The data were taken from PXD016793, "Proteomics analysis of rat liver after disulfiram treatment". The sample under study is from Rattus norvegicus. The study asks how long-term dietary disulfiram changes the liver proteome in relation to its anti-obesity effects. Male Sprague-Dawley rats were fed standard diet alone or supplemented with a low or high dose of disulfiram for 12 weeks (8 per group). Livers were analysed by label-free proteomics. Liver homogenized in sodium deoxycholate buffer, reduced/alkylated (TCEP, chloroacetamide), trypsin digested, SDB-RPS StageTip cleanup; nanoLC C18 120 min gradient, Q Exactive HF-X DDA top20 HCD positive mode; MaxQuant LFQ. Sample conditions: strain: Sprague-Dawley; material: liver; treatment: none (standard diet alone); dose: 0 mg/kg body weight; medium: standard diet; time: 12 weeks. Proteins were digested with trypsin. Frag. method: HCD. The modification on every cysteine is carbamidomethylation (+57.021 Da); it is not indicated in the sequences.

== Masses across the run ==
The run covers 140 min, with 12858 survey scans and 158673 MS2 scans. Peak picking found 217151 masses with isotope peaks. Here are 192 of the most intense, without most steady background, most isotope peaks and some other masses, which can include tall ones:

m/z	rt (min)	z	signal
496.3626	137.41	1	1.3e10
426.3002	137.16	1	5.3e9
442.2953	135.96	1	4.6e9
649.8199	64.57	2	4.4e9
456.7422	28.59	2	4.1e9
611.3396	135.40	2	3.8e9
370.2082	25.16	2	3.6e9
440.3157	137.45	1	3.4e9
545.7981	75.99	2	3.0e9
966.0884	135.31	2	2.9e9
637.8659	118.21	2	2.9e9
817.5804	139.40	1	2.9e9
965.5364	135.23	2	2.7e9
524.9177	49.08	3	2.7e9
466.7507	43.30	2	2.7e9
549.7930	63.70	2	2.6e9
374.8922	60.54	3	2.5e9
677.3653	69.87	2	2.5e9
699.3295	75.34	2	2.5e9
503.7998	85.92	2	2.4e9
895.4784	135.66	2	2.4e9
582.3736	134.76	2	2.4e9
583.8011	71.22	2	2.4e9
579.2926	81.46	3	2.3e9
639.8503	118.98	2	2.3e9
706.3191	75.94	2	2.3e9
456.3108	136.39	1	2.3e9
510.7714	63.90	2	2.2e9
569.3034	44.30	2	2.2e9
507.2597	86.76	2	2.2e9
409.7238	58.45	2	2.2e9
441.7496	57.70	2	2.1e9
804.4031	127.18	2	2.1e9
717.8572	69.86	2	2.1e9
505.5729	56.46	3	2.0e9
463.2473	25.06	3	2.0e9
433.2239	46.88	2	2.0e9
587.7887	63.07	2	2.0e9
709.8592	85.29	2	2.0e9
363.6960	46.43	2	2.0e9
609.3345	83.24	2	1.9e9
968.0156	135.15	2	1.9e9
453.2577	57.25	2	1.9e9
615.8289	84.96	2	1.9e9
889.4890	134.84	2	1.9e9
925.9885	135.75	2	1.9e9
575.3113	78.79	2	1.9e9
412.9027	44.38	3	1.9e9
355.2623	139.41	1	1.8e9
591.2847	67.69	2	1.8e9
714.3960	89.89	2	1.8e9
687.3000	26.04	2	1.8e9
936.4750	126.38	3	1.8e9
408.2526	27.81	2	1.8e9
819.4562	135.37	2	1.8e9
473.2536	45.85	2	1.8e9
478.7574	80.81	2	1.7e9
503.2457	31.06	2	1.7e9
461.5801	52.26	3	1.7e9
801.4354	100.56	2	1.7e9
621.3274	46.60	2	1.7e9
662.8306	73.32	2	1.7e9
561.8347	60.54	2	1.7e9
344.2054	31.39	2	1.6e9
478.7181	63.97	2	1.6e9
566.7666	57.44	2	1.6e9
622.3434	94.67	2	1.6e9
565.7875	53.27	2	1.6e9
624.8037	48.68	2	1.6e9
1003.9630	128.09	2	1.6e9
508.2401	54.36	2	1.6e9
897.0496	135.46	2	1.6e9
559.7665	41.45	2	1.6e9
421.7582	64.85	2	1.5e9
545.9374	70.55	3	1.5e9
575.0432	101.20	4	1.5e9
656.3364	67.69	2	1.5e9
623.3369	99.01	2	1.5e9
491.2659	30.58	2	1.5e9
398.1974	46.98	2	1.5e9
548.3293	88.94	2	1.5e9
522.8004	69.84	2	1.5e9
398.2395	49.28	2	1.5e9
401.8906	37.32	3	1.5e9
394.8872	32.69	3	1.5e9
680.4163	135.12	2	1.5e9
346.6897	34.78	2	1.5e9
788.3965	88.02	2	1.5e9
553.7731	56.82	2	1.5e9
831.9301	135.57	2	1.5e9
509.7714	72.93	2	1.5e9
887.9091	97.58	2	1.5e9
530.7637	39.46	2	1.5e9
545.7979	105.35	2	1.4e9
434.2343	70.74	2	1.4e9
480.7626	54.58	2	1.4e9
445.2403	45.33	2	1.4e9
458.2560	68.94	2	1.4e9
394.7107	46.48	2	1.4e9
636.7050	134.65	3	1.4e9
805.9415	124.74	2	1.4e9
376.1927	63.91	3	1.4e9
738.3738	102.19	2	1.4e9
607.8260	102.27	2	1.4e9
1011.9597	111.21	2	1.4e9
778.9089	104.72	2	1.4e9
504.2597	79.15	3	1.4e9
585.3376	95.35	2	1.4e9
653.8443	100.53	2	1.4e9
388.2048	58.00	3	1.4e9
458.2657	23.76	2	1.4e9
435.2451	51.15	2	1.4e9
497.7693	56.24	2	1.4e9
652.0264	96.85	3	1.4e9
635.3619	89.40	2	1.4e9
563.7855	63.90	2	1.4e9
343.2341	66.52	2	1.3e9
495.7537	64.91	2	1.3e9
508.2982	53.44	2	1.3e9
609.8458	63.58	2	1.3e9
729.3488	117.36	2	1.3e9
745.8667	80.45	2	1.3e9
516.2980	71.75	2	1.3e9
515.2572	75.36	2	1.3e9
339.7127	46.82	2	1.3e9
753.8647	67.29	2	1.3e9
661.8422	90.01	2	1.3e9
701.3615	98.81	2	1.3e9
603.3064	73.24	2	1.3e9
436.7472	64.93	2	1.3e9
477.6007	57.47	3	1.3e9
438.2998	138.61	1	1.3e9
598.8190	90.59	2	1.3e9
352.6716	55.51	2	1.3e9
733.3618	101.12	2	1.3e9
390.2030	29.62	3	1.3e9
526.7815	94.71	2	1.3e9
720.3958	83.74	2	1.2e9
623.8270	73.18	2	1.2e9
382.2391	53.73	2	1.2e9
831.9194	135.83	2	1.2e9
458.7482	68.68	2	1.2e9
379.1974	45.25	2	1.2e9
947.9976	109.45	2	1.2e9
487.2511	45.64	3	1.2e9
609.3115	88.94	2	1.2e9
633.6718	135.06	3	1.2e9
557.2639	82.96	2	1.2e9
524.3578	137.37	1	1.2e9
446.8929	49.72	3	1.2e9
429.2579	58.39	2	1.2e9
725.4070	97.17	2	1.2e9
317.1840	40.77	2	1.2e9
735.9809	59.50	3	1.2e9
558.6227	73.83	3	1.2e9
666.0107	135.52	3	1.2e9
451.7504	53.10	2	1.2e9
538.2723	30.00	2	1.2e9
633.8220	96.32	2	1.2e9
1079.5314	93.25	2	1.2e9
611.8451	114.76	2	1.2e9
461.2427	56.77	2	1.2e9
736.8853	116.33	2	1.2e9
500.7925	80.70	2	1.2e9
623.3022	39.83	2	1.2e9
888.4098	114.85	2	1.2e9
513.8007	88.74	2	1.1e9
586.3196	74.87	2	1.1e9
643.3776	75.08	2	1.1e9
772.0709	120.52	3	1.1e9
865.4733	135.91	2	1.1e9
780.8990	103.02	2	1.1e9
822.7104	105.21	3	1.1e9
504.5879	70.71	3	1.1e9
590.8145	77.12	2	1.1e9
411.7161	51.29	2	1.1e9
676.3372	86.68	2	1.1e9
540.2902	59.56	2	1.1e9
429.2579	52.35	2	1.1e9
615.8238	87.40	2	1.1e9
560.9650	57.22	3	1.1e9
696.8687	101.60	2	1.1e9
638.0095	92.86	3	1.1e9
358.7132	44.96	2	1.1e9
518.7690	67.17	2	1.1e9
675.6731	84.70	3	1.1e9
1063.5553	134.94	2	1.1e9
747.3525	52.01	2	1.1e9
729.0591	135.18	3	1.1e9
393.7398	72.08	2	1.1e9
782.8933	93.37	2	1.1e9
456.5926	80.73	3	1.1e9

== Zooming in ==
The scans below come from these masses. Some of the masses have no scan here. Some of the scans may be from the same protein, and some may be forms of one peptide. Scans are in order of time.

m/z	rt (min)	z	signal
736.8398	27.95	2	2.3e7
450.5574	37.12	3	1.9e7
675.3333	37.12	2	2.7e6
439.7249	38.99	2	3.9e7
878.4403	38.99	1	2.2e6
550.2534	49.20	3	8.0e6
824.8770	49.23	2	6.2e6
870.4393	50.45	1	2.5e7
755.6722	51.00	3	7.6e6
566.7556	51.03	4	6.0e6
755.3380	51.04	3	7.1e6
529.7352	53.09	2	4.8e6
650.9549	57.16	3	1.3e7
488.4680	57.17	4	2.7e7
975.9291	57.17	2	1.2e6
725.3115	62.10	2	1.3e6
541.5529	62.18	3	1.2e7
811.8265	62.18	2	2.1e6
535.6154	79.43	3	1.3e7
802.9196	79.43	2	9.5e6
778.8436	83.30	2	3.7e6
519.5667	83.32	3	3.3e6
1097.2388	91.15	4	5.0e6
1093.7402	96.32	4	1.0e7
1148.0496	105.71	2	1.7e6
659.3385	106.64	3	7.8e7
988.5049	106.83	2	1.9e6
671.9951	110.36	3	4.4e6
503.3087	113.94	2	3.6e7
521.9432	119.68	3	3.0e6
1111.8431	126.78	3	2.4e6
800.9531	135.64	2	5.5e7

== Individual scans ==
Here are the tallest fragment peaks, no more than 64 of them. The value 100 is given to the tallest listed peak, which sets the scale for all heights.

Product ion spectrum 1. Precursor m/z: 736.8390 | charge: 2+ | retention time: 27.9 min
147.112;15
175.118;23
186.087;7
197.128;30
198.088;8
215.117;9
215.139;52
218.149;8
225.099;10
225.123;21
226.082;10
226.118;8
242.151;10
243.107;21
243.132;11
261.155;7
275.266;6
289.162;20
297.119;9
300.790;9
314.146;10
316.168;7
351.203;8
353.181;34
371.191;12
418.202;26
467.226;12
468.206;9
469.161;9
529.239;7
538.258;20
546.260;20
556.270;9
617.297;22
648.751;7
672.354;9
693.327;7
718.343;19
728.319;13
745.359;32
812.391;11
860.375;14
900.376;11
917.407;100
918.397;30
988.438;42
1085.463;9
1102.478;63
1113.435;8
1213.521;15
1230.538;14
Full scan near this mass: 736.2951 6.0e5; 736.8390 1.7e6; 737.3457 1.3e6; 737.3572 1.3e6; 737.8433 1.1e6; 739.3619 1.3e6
Ions assigned: y_1 +R 175.12; y_2 +N 289.16; y_3 +E 418.20; y_4 +Q 546.26; y_5 +A 617.30; y_6 +Q 745.36; y_7 +D 860.38; y_8 +G 917.41; y_9 +A 988.44; y_10 +N 1102.48; y_11 +Q 1230.54; b_2 +EI 243.13; b_3 +Q 371.19; b_5 +NA 556.27; b_7 +GD 728.32; y_4-17 529.24; y_8-17 900.38; y_10-17 1085.46; y_11-17 1213.52; b_2-18 225.12; b_3-18 353.18; b_4-18 467.23; b_4-17 468.21; b_5-18 538.26; a_2 215.14; internal NA 186.09; internal IQ 242.15; internal QN 243.11; internal QNA 314.15
Interpretation: EIQNAGDQAQENR
Reliability: 0.99
Other possibilities: -
From: Polymeric immunoglobulin receptor (Pigr, P15083)

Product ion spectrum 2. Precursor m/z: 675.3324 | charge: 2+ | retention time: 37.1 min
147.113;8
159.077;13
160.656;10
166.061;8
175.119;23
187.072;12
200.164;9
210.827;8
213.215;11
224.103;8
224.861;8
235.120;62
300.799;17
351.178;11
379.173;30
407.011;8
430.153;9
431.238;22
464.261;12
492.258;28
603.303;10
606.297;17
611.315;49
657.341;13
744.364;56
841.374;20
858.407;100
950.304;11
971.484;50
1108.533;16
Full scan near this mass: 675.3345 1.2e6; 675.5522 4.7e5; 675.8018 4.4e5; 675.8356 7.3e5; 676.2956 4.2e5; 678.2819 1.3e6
Ions assigned: y_1 +R 175.12; y_4 +ANA 431.24; y_7 +PTD 744.36; y_8 +N 858.41; y_9 +I 971.48; y_11^2+ +PH 603.30; b_4 379.17; b_5 +I 492.26; b_6 +N 606.30; y_8-17 841.37; b_3-18 224.10; a_4 351.18; a_5 464.26; internal DA-28 159.08; internal DA 187.07; internal PH 235.12
Interpretation: GSPHINPTDANAR
Reliability: 0.99
Other possibilities: -
From: Polymeric immunoglobulin receptor (Pigr, P15083)

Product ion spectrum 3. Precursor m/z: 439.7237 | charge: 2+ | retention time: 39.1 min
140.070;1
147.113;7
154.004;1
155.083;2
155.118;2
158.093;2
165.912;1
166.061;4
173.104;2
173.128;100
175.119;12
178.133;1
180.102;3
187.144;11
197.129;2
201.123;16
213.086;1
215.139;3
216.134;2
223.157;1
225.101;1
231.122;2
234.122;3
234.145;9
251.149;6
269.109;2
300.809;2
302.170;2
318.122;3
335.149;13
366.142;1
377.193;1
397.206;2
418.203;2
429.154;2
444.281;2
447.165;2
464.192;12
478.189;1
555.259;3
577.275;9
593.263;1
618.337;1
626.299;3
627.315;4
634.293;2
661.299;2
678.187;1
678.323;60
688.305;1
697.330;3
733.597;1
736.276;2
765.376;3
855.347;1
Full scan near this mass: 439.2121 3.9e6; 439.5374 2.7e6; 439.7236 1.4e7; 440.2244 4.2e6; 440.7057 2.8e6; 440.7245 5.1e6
Ions assigned: y_1 +R 175.12; y_2 +C 335.15; y_3 +E 464.19; y_4 +I 577.28; y_5 +T 678.32; b_2 +TV 201.12; b_3 +T 302.17; y_1-17 158.09; y_2-17 318.12; y_3-17 447.17; y_5-17 661.30; a_2 173.13; internal TI-28 187.14; internal TI-18 197.13; internal TI 215.14
Interpretation: TVTIECR
Reliability: 0.98
Other possibilities: -
From: Polymeric immunoglobulin receptor (Pigr, P15083)

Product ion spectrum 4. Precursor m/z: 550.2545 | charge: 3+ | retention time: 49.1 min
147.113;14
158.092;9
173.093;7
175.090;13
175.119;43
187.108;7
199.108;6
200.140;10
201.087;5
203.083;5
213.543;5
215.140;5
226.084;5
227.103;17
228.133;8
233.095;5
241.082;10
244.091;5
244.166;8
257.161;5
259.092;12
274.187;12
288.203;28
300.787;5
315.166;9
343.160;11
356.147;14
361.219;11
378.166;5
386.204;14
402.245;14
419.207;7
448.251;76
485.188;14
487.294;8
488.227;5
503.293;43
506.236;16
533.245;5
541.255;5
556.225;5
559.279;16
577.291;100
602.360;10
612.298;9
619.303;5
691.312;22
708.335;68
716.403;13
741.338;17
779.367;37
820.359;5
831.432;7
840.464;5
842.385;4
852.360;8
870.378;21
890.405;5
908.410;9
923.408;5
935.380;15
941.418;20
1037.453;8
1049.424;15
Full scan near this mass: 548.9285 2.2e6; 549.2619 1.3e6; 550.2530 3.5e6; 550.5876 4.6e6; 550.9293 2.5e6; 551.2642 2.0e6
Ions assigned: y_1 +R 175.12; y_2 +V 274.19; y_3 +S 361.22; y_4 +S 448.25; y_5 +E 577.29; y_6 +M 708.34; y_7 +A 779.37; y_8 +E 908.41; y_9 +E 1037.45; b_2 +AK 200.14; b_3 +D 315.17; b_4 +A 386.20; b_6 +PE 612.30; b_7 +E 741.34; b_8 +E 870.38; b_9 +A 941.42; y_1-17 158.09; y_2-17 257.16; y_5-18 559.28; y_6-17 691.31; y_8-18 890.41; b_8-18 852.36; b_9-18 923.41; a_8 842.39; internal EA-28 173.09; internal AM-28 175.09; internal SV 187.11; internal PE-28 199.11; internal EA 201.09; internal AM 203.08; internal PE 227.10; internal EE-18 241.08; internal EE 259.09; internal PEE 356.15; internal PEEE 485.19; internal PEEEA 556.23
Interpretation: AKDAPEEEAMESSVR
Reliability: 0.99
Other possibilities: -
From: Polymeric immunoglobulin receptor (Pigr, P15083)

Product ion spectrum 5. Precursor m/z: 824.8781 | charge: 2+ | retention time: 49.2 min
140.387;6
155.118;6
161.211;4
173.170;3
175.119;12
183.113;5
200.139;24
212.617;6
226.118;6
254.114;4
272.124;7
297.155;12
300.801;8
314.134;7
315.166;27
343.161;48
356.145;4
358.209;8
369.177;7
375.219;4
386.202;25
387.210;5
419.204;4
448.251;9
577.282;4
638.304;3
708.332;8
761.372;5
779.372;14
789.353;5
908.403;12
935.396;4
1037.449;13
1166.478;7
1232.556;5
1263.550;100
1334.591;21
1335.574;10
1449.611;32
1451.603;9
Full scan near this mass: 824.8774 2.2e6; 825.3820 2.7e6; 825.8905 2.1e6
The same neutral mass as scan 4, at another charge and at about the same time. Shared peaks include scan 4's b_3, b_4, y_1, y_4, y_6, y_7, y_8 and y_9.
Ions assigned: y_1 +R 175.12; y_4 +SSV 448.25; y_6 +ME 708.33; y_7 +A 779.37; y_8 +E 908.40; y_9 +E 1037.45; y_10 +E 1166.48; y_11 +P 1263.55; y_12 +A 1334.59; y_13 +D 1449.61; y_14^2+ +K 789.35; b_2 +AK 200.14; b_3 +D 315.17; b_4 +A 386.20; b_2-17 183.11; b_3-18 297.16; b_4-17 369.18; a_4 358.21; internal PEE 356.15
Interpretation: AKDAPEEEAMESSVR
Reliability: 0.99
Other possibilities: -
From: Polymeric immunoglobulin receptor (Pigr, P15083)

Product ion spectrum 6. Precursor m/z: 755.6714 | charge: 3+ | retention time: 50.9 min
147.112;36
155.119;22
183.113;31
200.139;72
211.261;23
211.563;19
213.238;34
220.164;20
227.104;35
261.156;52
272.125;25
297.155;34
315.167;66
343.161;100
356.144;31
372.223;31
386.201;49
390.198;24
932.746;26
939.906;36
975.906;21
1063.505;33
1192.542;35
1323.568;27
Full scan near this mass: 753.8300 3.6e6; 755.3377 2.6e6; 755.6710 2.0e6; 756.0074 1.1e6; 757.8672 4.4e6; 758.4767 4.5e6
Ions assigned: y_1 +K 147.11; y_2 +N 261.16; y_3 +E 390.20; y_9 1063.51; y_10 +E 1192.54; y_11 +M 1323.57; y_16^2+ 939.91; b_2 +AK 200.14; b_3 +D 315.17; b_4 +A 386.20; b_2-17 183.11; b_3-18 297.16; internal PE 227.10; internal PEE 356.14
Interpretation: AKDAPEEEAMESSVREDENK selected as M+1
Reliability: 0.90
Other possibilities: -
From: Polymeric immunoglobulin receptor (Pigr, P15083)

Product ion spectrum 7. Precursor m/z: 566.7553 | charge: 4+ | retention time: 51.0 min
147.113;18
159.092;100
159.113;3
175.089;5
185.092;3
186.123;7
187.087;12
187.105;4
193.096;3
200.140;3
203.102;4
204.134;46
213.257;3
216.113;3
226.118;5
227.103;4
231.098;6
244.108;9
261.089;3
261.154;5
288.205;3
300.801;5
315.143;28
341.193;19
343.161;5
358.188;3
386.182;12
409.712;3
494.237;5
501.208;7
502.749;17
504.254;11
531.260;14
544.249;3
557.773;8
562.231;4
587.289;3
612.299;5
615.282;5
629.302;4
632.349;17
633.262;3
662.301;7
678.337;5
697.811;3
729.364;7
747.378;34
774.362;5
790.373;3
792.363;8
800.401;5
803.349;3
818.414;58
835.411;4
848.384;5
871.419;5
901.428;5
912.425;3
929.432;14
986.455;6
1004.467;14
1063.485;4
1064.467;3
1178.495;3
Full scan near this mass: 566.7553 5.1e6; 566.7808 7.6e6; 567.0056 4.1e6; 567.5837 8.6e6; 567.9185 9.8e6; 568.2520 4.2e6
Compared with scan 4, the neutral mass is about 615.25 Da heavier. The peaks in common include that scan's b_2 and b_6. Shifted by that mass: scan 4's y_1 to 790.37 (y_6 here), y_4 to 1063.49 (y_9 here).
Ions assigned: y_1 +K 147.11; y_2 +N 261.15; y_6 790.37; y_9 +SSV 1063.49; y_11^2+ +ME 662.30; y_12^2+ +A 697.81; b_2 +AK 200.14; b_6 612.30; b_15^3+ 544.25; y_3-17^2+ 187.09; y_4-18^2+ 244.11; y_7-18 871.42; b_4-17^2+ 185.09
Interpretation: AKDAPEEEAMESSVREDENK
Reliability: 0.90
Other possibilities: -
From: Polymeric immunoglobulin receptor (Pigr, P15083)

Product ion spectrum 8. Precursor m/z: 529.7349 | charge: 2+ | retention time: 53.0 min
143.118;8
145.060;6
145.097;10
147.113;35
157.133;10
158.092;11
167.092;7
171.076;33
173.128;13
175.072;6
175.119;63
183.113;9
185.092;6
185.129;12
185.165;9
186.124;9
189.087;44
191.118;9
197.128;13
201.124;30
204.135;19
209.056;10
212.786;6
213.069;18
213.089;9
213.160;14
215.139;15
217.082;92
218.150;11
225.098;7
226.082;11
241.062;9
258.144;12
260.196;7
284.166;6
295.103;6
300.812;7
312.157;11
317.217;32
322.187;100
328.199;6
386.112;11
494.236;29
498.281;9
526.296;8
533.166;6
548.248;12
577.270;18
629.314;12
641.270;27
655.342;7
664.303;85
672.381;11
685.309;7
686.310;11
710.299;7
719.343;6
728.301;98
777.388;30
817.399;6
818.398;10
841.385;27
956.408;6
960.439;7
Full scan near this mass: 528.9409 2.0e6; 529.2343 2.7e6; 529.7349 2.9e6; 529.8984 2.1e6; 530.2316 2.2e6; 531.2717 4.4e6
Ions assigned: y_1 +R 175.12; y_2 +F 322.19; y_4 +GD 494.24; y_5 +M[Oxidation] 641.27; y_6 +S 728.30; y_7 +I 841.39; y_8 +D 956.41; b_2 +TD 217.08; y_1-17 158.09; y_5-64 577.27; y_6-64 664.30; y_6-18 710.30; y_7-64 777.39; b_3-18 312.16; a_2 189.09; internal IS-28 173.13; internal IS-18 183.11; internal IS 201.12
Interpretation: TDISM[Oxidation]GDFR selected as M+1
Reliability: 0.99
Other possibilities: -
From: Polymeric immunoglobulin receptor (Pigr, P15083)

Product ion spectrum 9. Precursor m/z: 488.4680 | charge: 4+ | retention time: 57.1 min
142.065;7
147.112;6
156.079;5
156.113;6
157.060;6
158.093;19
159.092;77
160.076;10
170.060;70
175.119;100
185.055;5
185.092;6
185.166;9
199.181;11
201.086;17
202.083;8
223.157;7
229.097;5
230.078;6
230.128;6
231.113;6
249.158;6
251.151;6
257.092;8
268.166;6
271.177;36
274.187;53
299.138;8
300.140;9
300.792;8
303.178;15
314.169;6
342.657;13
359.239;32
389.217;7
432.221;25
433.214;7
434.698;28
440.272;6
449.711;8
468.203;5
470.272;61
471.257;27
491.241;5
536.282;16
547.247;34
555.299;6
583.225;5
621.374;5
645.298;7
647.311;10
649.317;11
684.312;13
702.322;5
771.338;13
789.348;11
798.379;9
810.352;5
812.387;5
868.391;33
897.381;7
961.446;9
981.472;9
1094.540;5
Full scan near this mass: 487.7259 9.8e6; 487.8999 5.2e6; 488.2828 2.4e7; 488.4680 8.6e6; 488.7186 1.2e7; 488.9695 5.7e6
Ions assigned: y_1 +R 175.12; y_3 +GA 303.18; y_4 +E 432.22; y_5 +D 547.25; y_6 +H 684.31; y_6^2+ 342.66; y_7 +S 771.34; y_8 +P 868.39; y_8^2+ 434.70; y_9 +L 981.47; y_9^2+ 491.24; y_1-17 158.09; internal GCHI 468.20; imm. W 159.09
Interpretation: WSNDGCHILPSHDEGAR
Reliability: 0.99
Other possibilities: -
From: Polymeric immunoglobulin receptor (Pigr, P15083)

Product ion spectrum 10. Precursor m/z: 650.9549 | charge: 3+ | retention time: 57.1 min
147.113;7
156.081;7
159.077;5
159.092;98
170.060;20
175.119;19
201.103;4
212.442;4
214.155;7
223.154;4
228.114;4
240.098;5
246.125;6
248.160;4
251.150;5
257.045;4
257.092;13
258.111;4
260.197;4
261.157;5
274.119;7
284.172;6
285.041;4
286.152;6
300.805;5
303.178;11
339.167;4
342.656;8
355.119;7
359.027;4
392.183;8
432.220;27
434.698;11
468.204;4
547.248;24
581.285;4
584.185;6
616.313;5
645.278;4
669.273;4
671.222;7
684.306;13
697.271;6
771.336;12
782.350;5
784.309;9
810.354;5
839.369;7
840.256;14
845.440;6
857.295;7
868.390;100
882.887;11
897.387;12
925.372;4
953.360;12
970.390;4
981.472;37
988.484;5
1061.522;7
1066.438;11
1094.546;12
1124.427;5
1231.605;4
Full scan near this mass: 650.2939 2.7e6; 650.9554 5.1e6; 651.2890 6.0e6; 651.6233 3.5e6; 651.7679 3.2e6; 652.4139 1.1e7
The same neutral mass as scan 9, in a different charge state and at about the same time. Recurring here: that scan's y_4, y_5, y_6, y_6^2+, y_7, y_8, y_8^2+ and y_9.
Ions assigned: y_1 +R 175.12; y_3 +GA 303.18; y_4 +E 432.22; y_5 +D 547.25; y_6 +H 684.31; y_6^2+ 342.66; y_7 +S 771.34; y_8 +P 868.39; y_8^2+ 434.70; y_9 +L 981.47; y_10 +I 1094.55; y_11 +H 1231.61; y_11^2+ 616.31; y_14^2+ +DGC 782.35; y_15^2+ +N 839.37; y_16^2+ +S 882.89; b_2 +WS 274.12; b_7 857.30; b_8 +I 970.39; y_3-17 286.15; b_8-17 953.36; b_9-17 1066.44; a_2 246.13; p-17^3+ 645.28; internal HI-28 223.15; internal HI 251.15; internal GCH 355.12; internal GCHI 468.20; imm. W 159.09
Interpretation: WSNDGCHILPSHDEGAR
Reliability: 0.99
Other possibilities: -
From: Polymeric immunoglobulin receptor (Pigr, P15083)

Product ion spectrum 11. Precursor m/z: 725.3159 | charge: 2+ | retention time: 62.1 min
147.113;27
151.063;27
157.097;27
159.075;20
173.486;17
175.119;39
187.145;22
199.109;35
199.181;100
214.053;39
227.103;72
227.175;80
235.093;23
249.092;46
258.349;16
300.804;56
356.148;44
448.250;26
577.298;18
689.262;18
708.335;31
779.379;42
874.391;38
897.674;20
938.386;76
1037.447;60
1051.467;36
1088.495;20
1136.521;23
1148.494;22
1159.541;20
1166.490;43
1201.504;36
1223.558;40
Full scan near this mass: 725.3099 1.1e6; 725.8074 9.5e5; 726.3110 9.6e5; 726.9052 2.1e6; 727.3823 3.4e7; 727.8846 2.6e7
Relative to scan 5, this peptide measures about 199.12 Da lighter. The peaks in common include scan 5's y_1, y_4, y_6, y_7, y_9 and y_10.
Ions assigned: y_1 +R 175.12; y_4 +SSV 448.25; y_5 +E 577.30; y_6 +M 708.34; y_7 +A 779.38; y_9 +EE 1037.45; y_10 +E 1166.49; y_10-18 1148.49; a_2 159.08; internal PEE 356.15
Interpretation: DAPEEEAMESSVR
Reliability: 0.95
Other possibilities: -
From: Polymeric immunoglobulin receptor (Pigr, P15083)

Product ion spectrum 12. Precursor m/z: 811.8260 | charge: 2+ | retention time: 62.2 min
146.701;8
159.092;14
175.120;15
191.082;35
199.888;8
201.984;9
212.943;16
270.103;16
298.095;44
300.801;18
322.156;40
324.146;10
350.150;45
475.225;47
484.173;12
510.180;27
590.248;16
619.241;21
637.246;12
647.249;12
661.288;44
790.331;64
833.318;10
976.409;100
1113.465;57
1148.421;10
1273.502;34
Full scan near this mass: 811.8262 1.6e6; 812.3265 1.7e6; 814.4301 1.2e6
Ions assigned: y_1 +R 175.12; y_4 +ENG 475.23; y_5 +D 590.25; y_6 +A 661.29; y_7 +E 790.33; y_8 +W 976.41; y_9 +H 1113.47; y_10 +C 1273.50; y_10^2+ 637.25; b_2 +YW 350.15; b_3 +C 510.18; b_5 +HW 833.32; b_8 +EAD 1148.42; a_2 322.16; internal CH-28 270.10; internal CH 298.10; internal HW 324.15; internal WCH 484.17; imm. W 159.09
Interpretation: YWCHWEADENGR
Reliability: 0.99
Other possibilities: -
From: Polymeric immunoglobulin receptor (Pigr, P15083)

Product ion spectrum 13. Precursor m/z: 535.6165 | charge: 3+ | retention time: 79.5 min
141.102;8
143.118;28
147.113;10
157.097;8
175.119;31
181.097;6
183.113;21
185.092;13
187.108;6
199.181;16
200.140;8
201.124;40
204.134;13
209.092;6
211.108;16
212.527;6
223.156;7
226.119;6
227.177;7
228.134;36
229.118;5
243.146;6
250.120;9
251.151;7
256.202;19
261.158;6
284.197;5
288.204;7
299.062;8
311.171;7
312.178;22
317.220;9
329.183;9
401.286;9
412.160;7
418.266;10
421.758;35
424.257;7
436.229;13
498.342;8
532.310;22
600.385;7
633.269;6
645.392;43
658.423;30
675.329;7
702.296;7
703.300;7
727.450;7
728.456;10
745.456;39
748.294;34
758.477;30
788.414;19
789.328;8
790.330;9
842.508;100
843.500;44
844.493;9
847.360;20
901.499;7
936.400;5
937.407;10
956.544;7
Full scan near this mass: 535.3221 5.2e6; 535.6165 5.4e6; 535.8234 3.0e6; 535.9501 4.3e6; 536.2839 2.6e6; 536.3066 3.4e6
Ions assigned: y_1 +K 147.11; y_2 +G 204.13; y_3 +L 317.22; y_4 +T 418.27; y_5 +N 532.31; y_6 +I 645.39; y_7 +I 758.48; b_2 +NK 243.15; b_5 +ETC 633.27; b_6 +D 748.29; b_7 +V 847.36; y_2-17 187.11; y_4-17^2+ 201.12; b_2-17 226.12; internal INT-18 311.17; internal INT 329.18
Interpretation: NKETCDVIINTLGK
Reliability: 0.99
Other possibilities: -
From: Polymeric immunoglobulin receptor (Pigr, P15083)

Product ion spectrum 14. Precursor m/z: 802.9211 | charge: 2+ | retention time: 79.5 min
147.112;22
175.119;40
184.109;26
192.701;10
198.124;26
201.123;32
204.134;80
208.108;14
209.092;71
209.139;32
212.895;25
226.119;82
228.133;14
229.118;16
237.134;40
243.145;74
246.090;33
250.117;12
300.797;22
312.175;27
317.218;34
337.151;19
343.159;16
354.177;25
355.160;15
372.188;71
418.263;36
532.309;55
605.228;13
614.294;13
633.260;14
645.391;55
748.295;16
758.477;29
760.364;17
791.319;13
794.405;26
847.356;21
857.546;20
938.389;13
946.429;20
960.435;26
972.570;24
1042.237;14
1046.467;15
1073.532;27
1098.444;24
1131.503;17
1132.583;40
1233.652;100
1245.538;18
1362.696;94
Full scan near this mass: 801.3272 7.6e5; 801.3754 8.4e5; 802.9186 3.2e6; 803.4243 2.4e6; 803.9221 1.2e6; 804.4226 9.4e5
Same neutral mass as scan 13, in a different charge state and at about the same time. Shared peaks include scan 13's b_7, y_1, y_2, y_3, y_4, y_5, y_6 and y_7.
Ions assigned: y_1 +K 147.11; y_2 +G 204.13; y_3 +L 317.22; y_4 +T 418.26; y_5 +N 532.31; y_6 +I 645.39; y_7 +I 758.48; y_8 +V 857.55; y_9 +D 972.57; y_11 +TC 1233.65; y_12 +E 1362.70; b_2 +NK 243.15; b_3 +E 372.19; b_5 +TC 633.26; b_6 +D 748.30; b_7 +V 847.36; b_8 +I 960.44; b_9 +I 1073.53; b_2-17 226.12; b_3-18 354.18; b_3-17 355.16; p-17^2+ 794.41; internal IN 228.13
Interpretation: NKETCDVIINTLGK
Reliability: 0.99
Other possibilities: -
From: Polymeric immunoglobulin receptor (Pigr, P15083)

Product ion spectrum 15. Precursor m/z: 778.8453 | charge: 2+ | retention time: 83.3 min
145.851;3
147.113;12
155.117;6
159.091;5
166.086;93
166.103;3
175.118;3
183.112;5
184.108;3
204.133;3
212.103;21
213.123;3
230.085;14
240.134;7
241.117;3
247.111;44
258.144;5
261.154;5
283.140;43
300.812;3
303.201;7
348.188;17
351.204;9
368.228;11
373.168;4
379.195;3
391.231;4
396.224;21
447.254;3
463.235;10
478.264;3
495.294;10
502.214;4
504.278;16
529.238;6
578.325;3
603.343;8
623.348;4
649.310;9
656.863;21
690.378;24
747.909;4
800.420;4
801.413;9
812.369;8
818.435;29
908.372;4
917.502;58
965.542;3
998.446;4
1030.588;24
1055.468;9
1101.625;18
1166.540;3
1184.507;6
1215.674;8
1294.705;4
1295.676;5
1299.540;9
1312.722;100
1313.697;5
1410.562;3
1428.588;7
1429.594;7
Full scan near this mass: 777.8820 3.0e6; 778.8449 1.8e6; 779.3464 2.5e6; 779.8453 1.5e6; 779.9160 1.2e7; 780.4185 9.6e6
Ions assigned: y_1 +K 147.11; y_3 +GV 303.20; y_4 +C 463.24; y_5 +W 649.31; y_6 +Y 812.37; y_7 +W 998.45; y_8 +G 1055.47; y_9 +E 1184.51; y_10 +D 1299.54; y_11 +E 1428.59; b_2 +KE 258.14; b_3 +D 373.17; b_4 +E 502.21; b_7 +GWY 908.37; b_11 1410.56; b_2-18 240.13; b_2-17 241.12; imm. W 159.09; y_11 isotope 1429.59
Interpretation: KEDEGWYWCGVK
Reliability: 0.90
Other possibilities: -
From: Polymeric immunoglobulin receptor (Pigr, P15083)

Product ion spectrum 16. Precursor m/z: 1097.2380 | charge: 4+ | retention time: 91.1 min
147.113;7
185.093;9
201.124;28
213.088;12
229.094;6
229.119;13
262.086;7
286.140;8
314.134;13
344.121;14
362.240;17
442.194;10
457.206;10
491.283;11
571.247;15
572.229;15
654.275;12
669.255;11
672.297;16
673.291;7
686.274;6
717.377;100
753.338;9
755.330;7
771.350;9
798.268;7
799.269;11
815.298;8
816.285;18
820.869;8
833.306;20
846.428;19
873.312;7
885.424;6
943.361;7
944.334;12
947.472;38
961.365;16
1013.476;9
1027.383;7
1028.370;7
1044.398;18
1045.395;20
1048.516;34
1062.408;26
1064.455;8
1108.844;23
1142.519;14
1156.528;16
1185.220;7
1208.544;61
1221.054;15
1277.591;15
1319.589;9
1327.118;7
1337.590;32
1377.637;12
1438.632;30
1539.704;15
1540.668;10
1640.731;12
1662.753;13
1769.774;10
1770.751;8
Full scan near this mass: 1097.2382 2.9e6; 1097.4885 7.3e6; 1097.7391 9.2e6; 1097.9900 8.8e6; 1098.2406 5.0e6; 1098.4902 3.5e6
Ions assigned: y_1 +K 147.11; y_3 +SK 362.24; y_4 +E 491.28; y_6 +PE 717.38; y_7 +E 846.43; y_8 +T 947.47; y_9 +T 1048.52; y_10 +C 1208.54; y_11 +E 1337.59; y_12 +T 1438.63; y_13 +T 1539.70; y_14 +T 1640.73; y_14^2+ 820.87; y_15 +E 1769.77; y_20^2+ 1156.53; y_20^3+ 771.35; y_21^2+ +E 1221.05; y_22^2+ +L 1277.59; y_23^2+ +V 1327.12; y_24^2+ +T 1377.64; y_29^2+ 1662.75; y_29^3+ 1108.84; y_30^3+ +T 1142.52; y_32^3+ +GA 1185.22; b_2 +DL 229.12; b_3 +G 286.14; b_5 +GN 457.21; b_6 +D 572.23; b_7 +N 686.27; b_8 +M[Oxidation] 833.31; b_10 +GA 961.37; b_11 +T 1062.41; b_33^2+ 1770.75; y_11-18 1319.59; b_7-17 669.26; b_8-18 815.30; b_8-17 816.29; b_9-17 873.31; b_10-18 943.36; b_10-17 944.33; b_11-18 1044.40; b_11-17 1045.40; a_2 201.12; internal PD-28 185.09; internal PD 213.09; internal GGN 229.09; internal NM[Oxidation] 262.09; internal TPD 314.13; internal NDN 344.12; internal PDTQ 442.19
Interpretation: DLGGNDNM[Oxidation]GATPDTQETVLEGKDEIETTTECTTEPEESKK
Reliability: 0.99
Other possibilities: -
From: Polymeric immunoglobulin receptor (Pigr, P15083)

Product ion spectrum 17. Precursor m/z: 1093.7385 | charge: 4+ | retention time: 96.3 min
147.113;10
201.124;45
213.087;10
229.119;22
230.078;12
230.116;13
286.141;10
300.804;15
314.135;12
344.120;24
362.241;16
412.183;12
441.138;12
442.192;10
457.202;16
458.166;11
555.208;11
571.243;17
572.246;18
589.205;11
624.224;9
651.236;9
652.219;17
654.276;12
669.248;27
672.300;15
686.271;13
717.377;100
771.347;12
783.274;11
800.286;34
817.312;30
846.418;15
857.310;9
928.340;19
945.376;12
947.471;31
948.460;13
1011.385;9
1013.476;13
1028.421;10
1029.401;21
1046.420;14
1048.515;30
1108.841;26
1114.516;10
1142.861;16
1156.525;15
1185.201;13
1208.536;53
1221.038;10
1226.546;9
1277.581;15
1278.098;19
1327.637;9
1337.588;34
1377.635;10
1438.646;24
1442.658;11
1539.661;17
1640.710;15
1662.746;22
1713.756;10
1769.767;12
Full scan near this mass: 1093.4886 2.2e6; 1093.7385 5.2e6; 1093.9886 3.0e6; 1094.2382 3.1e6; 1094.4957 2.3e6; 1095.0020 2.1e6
Ions assigned: y_1 +K 147.11; y_3 +SK 362.24; y_6 +PEE 717.38; y_7 +E 846.42; y_8 +T 947.47; y_9 +T 1048.52; y_10 +C 1208.54; y_11 +E 1337.59; y_12 +T 1438.65; y_13 +T 1539.66; y_14 +T 1640.71; y_15 +E 1769.77; y_20^2+ 1156.53; y_20^3+ 771.35; y_21^2+ +E 1221.04; y_22^2+ +L 1277.58; y_24^2+ +TV 1377.64; y_29^2+ 1662.75; y_29^3+ 1108.84; y_32^3+ +GAT 1185.20; b_2 +DL 229.12; b_3 +G 286.14; b_5 +GN 457.20; b_7 +DN 686.27; b_8 +M 817.31; b_10 +GA 945.38; b_11 +T 1046.42; b_6-17 555.21; b_7-17 669.25; b_8-17 800.29; b_9-17 857.31; b_10-17 928.34; b_11-18 1028.42; b_11-17 1029.40; a_2 201.12; internal PD 213.09; internal ND 230.08; internal TPD 314.14; internal NDN 344.12; internal PDTQ 442.19
Interpretation: DLGGNDNMGATPDTQETVLEGKDEIETTTECTTEPEESKK selected as M+2
Reliability: 0.95
Other possibilities: -
From: Polymeric immunoglobulin receptor (Pigr, P15083)

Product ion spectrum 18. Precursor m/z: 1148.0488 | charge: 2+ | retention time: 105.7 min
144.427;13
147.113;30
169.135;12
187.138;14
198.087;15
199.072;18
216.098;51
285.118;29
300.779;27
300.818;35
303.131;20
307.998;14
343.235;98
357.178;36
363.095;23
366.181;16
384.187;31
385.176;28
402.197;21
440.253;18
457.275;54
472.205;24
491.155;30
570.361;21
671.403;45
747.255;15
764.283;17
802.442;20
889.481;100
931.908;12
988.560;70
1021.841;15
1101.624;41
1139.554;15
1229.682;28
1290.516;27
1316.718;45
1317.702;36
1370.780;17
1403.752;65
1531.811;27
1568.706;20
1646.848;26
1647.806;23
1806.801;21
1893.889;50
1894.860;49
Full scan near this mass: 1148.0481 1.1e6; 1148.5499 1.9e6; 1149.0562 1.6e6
Ions assigned: y_1 +K 147.11; y_3 +PV 343.24; y_4 +N 457.28; y_5 +L 570.36; y_6 +T 671.40; y_7 +M 802.44; y_8 +S 889.48; y_9 +V 988.56; y_10 +I 1101.62; y_11 +Q 1229.68; y_12 +S 1316.72; y_13 +S 1403.75; y_14 +Q 1531.81; y_15 +D 1646.85; y_17 +SC 1893.89; b_2 +QS 216.10; b_3 +S 303.13; b_4 +V 402.20; b_7 +SCD 764.28; y_4-17 440.25; b_2-18 198.09; b_2-17 199.07; b_3-18 285.12; b_4-18 384.19; b_4-17 385.18; b_5-17 472.21; b_7-17 747.26; b_12-17 1290.52; p-17^2+ 1139.55; internal SCD 363.10; internal SCDQ 491.16
Interpretation: QSSVSCDQSSQIVSMTLNPVK
Reliability: 0.99
Other possibilities: -
From: Polymeric immunoglobulin receptor (Pigr, P15083)

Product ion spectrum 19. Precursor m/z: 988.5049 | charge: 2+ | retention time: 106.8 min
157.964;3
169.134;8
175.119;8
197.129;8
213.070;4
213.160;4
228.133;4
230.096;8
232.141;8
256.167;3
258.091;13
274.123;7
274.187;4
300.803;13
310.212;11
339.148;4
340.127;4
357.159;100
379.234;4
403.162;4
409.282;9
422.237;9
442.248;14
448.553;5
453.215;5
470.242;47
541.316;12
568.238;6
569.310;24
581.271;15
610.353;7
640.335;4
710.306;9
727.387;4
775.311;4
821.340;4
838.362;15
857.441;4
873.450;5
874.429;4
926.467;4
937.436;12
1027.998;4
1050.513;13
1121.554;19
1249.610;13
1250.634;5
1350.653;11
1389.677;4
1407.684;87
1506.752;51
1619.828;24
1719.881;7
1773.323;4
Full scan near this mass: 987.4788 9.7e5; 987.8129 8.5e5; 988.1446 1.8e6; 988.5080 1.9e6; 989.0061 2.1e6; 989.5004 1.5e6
Ions assigned: y_1 +R 175.12; y_2 +G 232.14; y_5 +GYE 581.27; y_6 +E 710.31; y_7 +Q 838.36; y_8 +V 937.44; y_9 +L 1050.51; y_10 +A 1121.55; y_11 +Q 1249.61; y_12 +T 1350.65; y_13 +G 1407.68; y_14 +V 1506.75; y_15 +L 1619.83; b_2 +CP 258.09; b_3 +V 357.16; b_4 +L 470.24; b_5 +V 569.31; b_7 +GT 727.39; b_9 +QA 926.47; y_7-17 821.34; y_13-18 1389.68; b_3-18 339.15; a_2 230.10; a_4 442.25; a_5 541.32; internal PV-28 169.13; internal PV 197.13; internal VL 213.16; internal VQ 228.13; internal PVL 310.21; internal PVLV 409.28
Interpretation: CPVLVGTQALVQEGYEGR
Reliability: 0.90
Other possibilities: -
From: Polymeric immunoglobulin receptor (Pigr, P15083)

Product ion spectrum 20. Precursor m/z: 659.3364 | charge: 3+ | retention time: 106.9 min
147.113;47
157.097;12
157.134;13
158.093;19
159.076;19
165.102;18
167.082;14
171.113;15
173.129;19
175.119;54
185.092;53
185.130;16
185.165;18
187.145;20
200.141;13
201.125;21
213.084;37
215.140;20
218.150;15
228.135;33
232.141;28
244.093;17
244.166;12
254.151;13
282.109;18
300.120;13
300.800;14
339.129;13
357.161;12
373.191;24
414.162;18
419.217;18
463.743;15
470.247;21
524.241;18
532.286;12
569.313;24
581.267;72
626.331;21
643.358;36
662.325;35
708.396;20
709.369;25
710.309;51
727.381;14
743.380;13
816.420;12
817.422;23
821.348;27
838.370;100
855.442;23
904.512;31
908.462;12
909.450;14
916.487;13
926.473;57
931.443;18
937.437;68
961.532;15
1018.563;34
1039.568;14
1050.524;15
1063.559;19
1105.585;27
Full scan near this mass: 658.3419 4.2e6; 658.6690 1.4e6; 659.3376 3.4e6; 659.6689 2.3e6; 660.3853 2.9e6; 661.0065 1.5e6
The same neutral mass as scan 19, in a different charge state and at about the same time. Recurring here: scan 19's b_9, y_1, y_2, y_5, y_6, y_7, y_8 and y_9.
Ions assigned: y_1 +R 175.12; y_2 +G 232.14; y_4 +YE 524.24; y_5 +G 581.27; y_6 +E 710.31; y_7 +Q 838.37; y_8 +V 937.44; y_9 +L 1050.52; b_3 +CPV 357.16; b_4 +L 470.25; b_5 +V 569.31; b_6 +G 626.33; b_7 +T 727.38; b_8 +Q 855.44; b_9 +A 926.47; b_10 +L 1039.57; y_1-17 158.09; y_7-17 821.35; b_7-18 709.37; b_9-18 908.46; b_9-17 909.45; internal VG 157.10; internal AL-28 157.13; internal GT 159.08; internal AL 185.13; internal VQ-28 200.14; internal VQ 228.14
Interpretation: CPVLVGTQALVQEGYEGR
Reliability: 0.99
Other possibilities: -
From: Polymeric immunoglobulin receptor (Pigr, P15083)

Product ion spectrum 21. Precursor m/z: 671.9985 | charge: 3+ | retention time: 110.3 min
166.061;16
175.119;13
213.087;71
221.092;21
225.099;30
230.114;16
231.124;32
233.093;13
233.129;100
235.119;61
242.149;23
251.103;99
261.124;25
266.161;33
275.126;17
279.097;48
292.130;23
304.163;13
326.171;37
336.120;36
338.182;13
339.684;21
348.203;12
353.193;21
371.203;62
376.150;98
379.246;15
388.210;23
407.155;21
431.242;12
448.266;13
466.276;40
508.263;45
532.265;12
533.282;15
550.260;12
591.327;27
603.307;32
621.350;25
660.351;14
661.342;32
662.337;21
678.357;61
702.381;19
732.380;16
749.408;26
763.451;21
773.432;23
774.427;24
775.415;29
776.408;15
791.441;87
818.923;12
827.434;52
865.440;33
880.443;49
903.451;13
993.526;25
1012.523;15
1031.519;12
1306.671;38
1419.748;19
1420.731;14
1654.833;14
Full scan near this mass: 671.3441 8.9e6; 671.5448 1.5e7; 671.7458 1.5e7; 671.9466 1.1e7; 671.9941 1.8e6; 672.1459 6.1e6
Ions assigned: y_1 +R 175.12; y_2 +E 304.16; y_4 +VE 532.27; y_5 +A 603.31; y_6 +V 702.38; y_7 +Y 865.44
Interpretation: EGQVYGETTAIYVAVEER
Reliability: 0.90
Other possibilities: -
From: Polymeric immunoglobulin receptor (Pigr, P15083)

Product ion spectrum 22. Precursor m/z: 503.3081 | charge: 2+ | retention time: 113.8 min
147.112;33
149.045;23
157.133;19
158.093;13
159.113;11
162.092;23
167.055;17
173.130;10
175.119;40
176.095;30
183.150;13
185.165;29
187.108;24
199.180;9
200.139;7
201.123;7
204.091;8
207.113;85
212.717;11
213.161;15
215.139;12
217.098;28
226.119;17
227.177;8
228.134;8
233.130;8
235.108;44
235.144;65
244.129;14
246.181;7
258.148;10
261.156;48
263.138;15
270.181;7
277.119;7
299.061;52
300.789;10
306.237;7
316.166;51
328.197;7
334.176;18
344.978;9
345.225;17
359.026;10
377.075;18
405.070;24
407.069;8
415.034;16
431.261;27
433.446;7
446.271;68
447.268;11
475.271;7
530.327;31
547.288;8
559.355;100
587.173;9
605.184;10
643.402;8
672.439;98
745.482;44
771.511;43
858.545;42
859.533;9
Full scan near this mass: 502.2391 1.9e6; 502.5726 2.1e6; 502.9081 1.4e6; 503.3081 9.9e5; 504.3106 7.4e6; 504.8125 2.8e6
Ions assigned: y_1 +R 175.12; y_3 +GL 345.23; y_4 +T 446.27; y_5 +I 559.36; y_6 +L 672.44; y_7 +V 771.51; y_8 +S 858.55; b_2 +FS 235.11; b_3 +V 334.18; b_4 +L 447.27; y_1-17 158.09; y_3-17 328.20; b_2-18 217.10; b_3-18 316.17; a_2 207.11; internal SV-28 159.11; internal VL-28 185.17; internal SV 187.11; internal LI-28 199.18; internal VL 213.16; internal IT 215.14; internal LI 227.18
Interpretation: FSVLITGLR
Reliability: 0.99
Other possibilities: -
From: Polymeric immunoglobulin receptor (Pigr, P15083)

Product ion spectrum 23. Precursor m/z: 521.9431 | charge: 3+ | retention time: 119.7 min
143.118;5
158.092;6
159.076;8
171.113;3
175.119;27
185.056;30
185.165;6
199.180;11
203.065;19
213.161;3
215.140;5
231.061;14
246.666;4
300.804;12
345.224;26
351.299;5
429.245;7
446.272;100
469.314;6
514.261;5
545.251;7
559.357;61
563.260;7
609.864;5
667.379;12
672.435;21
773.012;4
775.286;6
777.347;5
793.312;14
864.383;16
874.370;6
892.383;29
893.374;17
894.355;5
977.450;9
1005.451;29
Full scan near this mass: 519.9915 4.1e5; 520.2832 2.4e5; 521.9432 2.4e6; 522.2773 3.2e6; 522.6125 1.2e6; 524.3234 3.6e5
Relative to scan 22, this peptide measures about 558.21 Da heavier. Shared peaks include scan 22's y_1, y_3, y_4, y_5 and y_6. Moved by the same mass: that scan's b_2 to 793.31 (b_7 here), b_3 to 892.38 (b_8 here).
Ions assigned: y_1 +R 175.12; y_3 +GL 345.22; y_4 +T 446.27; y_5 +I 559.36; y_6 +L 672.44; y_11^2+ 609.86; y_12^2+ +N[Deamidated] 667.38; b_2 +DD 231.06; b_7 793.31; b_8 +V 892.38; y_1-17 158.09; y_4-17 429.25; b_8-18 874.37; a_2 203.07; a_8 864.38; internal GL-28 143.12; internal TG 159.08; internal GL 171.11; internal VL-28 185.17; internal VL 213.16; internal IT 215.14
Interpretation: DDN[Deamidated]GRFSVLITGLR
Reliability: 0.98
Other possibilities: -
From: Polymeric immunoglobulin receptor (Pigr, P15083)

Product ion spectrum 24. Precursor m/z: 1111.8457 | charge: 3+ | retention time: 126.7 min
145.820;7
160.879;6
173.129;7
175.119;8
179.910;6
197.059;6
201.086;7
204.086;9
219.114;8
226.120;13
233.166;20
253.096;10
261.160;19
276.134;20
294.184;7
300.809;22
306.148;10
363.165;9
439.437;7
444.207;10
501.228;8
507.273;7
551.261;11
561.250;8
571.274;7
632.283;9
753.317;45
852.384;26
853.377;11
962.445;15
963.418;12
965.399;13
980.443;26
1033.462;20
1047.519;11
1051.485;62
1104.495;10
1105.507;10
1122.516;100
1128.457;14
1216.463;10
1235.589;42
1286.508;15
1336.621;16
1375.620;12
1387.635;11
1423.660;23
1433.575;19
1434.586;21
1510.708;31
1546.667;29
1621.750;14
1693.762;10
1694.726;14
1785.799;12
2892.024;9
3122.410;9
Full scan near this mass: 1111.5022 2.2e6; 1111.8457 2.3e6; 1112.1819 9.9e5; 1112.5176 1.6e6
Ions assigned: y_4 444.21; y_5 +G 501.23; y_7 +HD 753.32; y_8 +V 852.38; y_9 +Q 980.44; y_10 +A 1051.49; y_11 +A 1122.52; y_12 +I 1235.59; y_14 +ST 1423.66; y_15 +S 1510.71; b_5 561.25; b_6 +A 632.28; b_9 +DM[Oxidation]A 965.40; b_10 +Y 1128.46; b_12 +SA 1286.51; b_13 +F 1433.58; b_14 +L 1546.67; b_15 +F 1693.76; b_20^2+ 1105.51; b_30^2+ 1621.75; y_2-18 201.09; y_9-18 962.45; y_9-17 963.42; y_10-18 1033.46; y_11-18 1104.50; internal AF 219.11; internal PQ 226.12; internal FL-28 233.17; internal FL 261.16; internal FQ 276.13; internal FQS 363.17; b_13 isotope 1434.59
Interpretation: SSKEEADM[Oxidation]AYSAFLFQSSTIAAQVHDGPQEA selected as M+2
Reliability: 0.99
Other possibilities: -
From: Polymeric immunoglobulin receptor (Pigr, P15083)

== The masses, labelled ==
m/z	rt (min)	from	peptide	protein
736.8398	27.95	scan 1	EIQNAGDQAQENR	Pigr
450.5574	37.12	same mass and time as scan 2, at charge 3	GSPHINPTDANAR	Pigr
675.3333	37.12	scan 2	GSPHINPTDANAR	Pigr
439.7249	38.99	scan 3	TVTIECR	Pigr
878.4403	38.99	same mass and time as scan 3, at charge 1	TVTIECR	Pigr
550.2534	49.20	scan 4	AKDAPEEEAMESSVR	Pigr
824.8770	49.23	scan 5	AKDAPEEEAMESSVR	Pigr
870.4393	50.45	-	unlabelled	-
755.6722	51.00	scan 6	AKDAPEEEAMESSVREDENK selected as M+1	Pigr
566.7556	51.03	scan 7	AKDAPEEEAMESSVREDENK	Pigr
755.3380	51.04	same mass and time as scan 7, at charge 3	AKDAPEEEAMESSVREDENK	Pigr
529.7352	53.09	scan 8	TDISM[Oxidation]GDFR selected as M+1	Pigr
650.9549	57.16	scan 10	WSNDGCHILPSHDEGAR	Pigr
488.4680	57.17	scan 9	WSNDGCHILPSHDEGAR	Pigr
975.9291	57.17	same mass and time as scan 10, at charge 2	WSNDGCHILPSHDEGAR	Pigr
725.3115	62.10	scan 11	DAPEEEAMESSVR	Pigr
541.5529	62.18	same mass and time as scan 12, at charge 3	YWCHWEADENGR	Pigr
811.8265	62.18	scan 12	YWCHWEADENGR	Pigr
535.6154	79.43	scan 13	NKETCDVIINTLGK	Pigr
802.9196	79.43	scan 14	NKETCDVIINTLGK	Pigr
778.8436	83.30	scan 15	KEDEGWYWCGVK	Pigr
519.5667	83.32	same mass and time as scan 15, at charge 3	KEDEGWYWCGVK	Pigr
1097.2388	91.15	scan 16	DLGGNDNM[Oxidation]GATPDTQETVLEGKDEIETTTECTTEPEESKK	Pigr
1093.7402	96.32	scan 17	DLGGNDNMGATPDTQETVLEGKDEIETTTECTTEPEESKK selected as M+2	Pigr
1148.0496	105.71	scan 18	QSSVSCDQSSQIVSMTLNPVK	Pigr
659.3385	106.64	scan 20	CPVLVGTQALVQEGYEGR	Pigr
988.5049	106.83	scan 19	CPVLVGTQALVQEGYEGR	Pigr
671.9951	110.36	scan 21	EGQVYGETTAIYVAVEER	Pigr
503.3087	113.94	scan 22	FSVLITGLR	Pigr
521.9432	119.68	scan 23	DDN[Deamidated]GRFSVLITGLR	Pigr
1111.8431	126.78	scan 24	SSKEEADM[Oxidation]AYSAFLFQSSTIAAQVHDGPQEA selected as M+2	Pigr
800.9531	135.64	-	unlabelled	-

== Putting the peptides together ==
- Scans 1, 2, 3, 4, 5, 6, 7, 8, 9, 10, 11, 12, 13, 14, 15, 16, 17, 18, 19, 20, 21, 22, 23 and 24: 18 peptides of Polymeric immunoglobulin receptor (Pigr, P15083). These scans cover residues 147-153, 274-287, 302-315, 382-411, 500-567, 570-602, 615-627, 684-692, 696-735 and 739-769 of its 769 residues.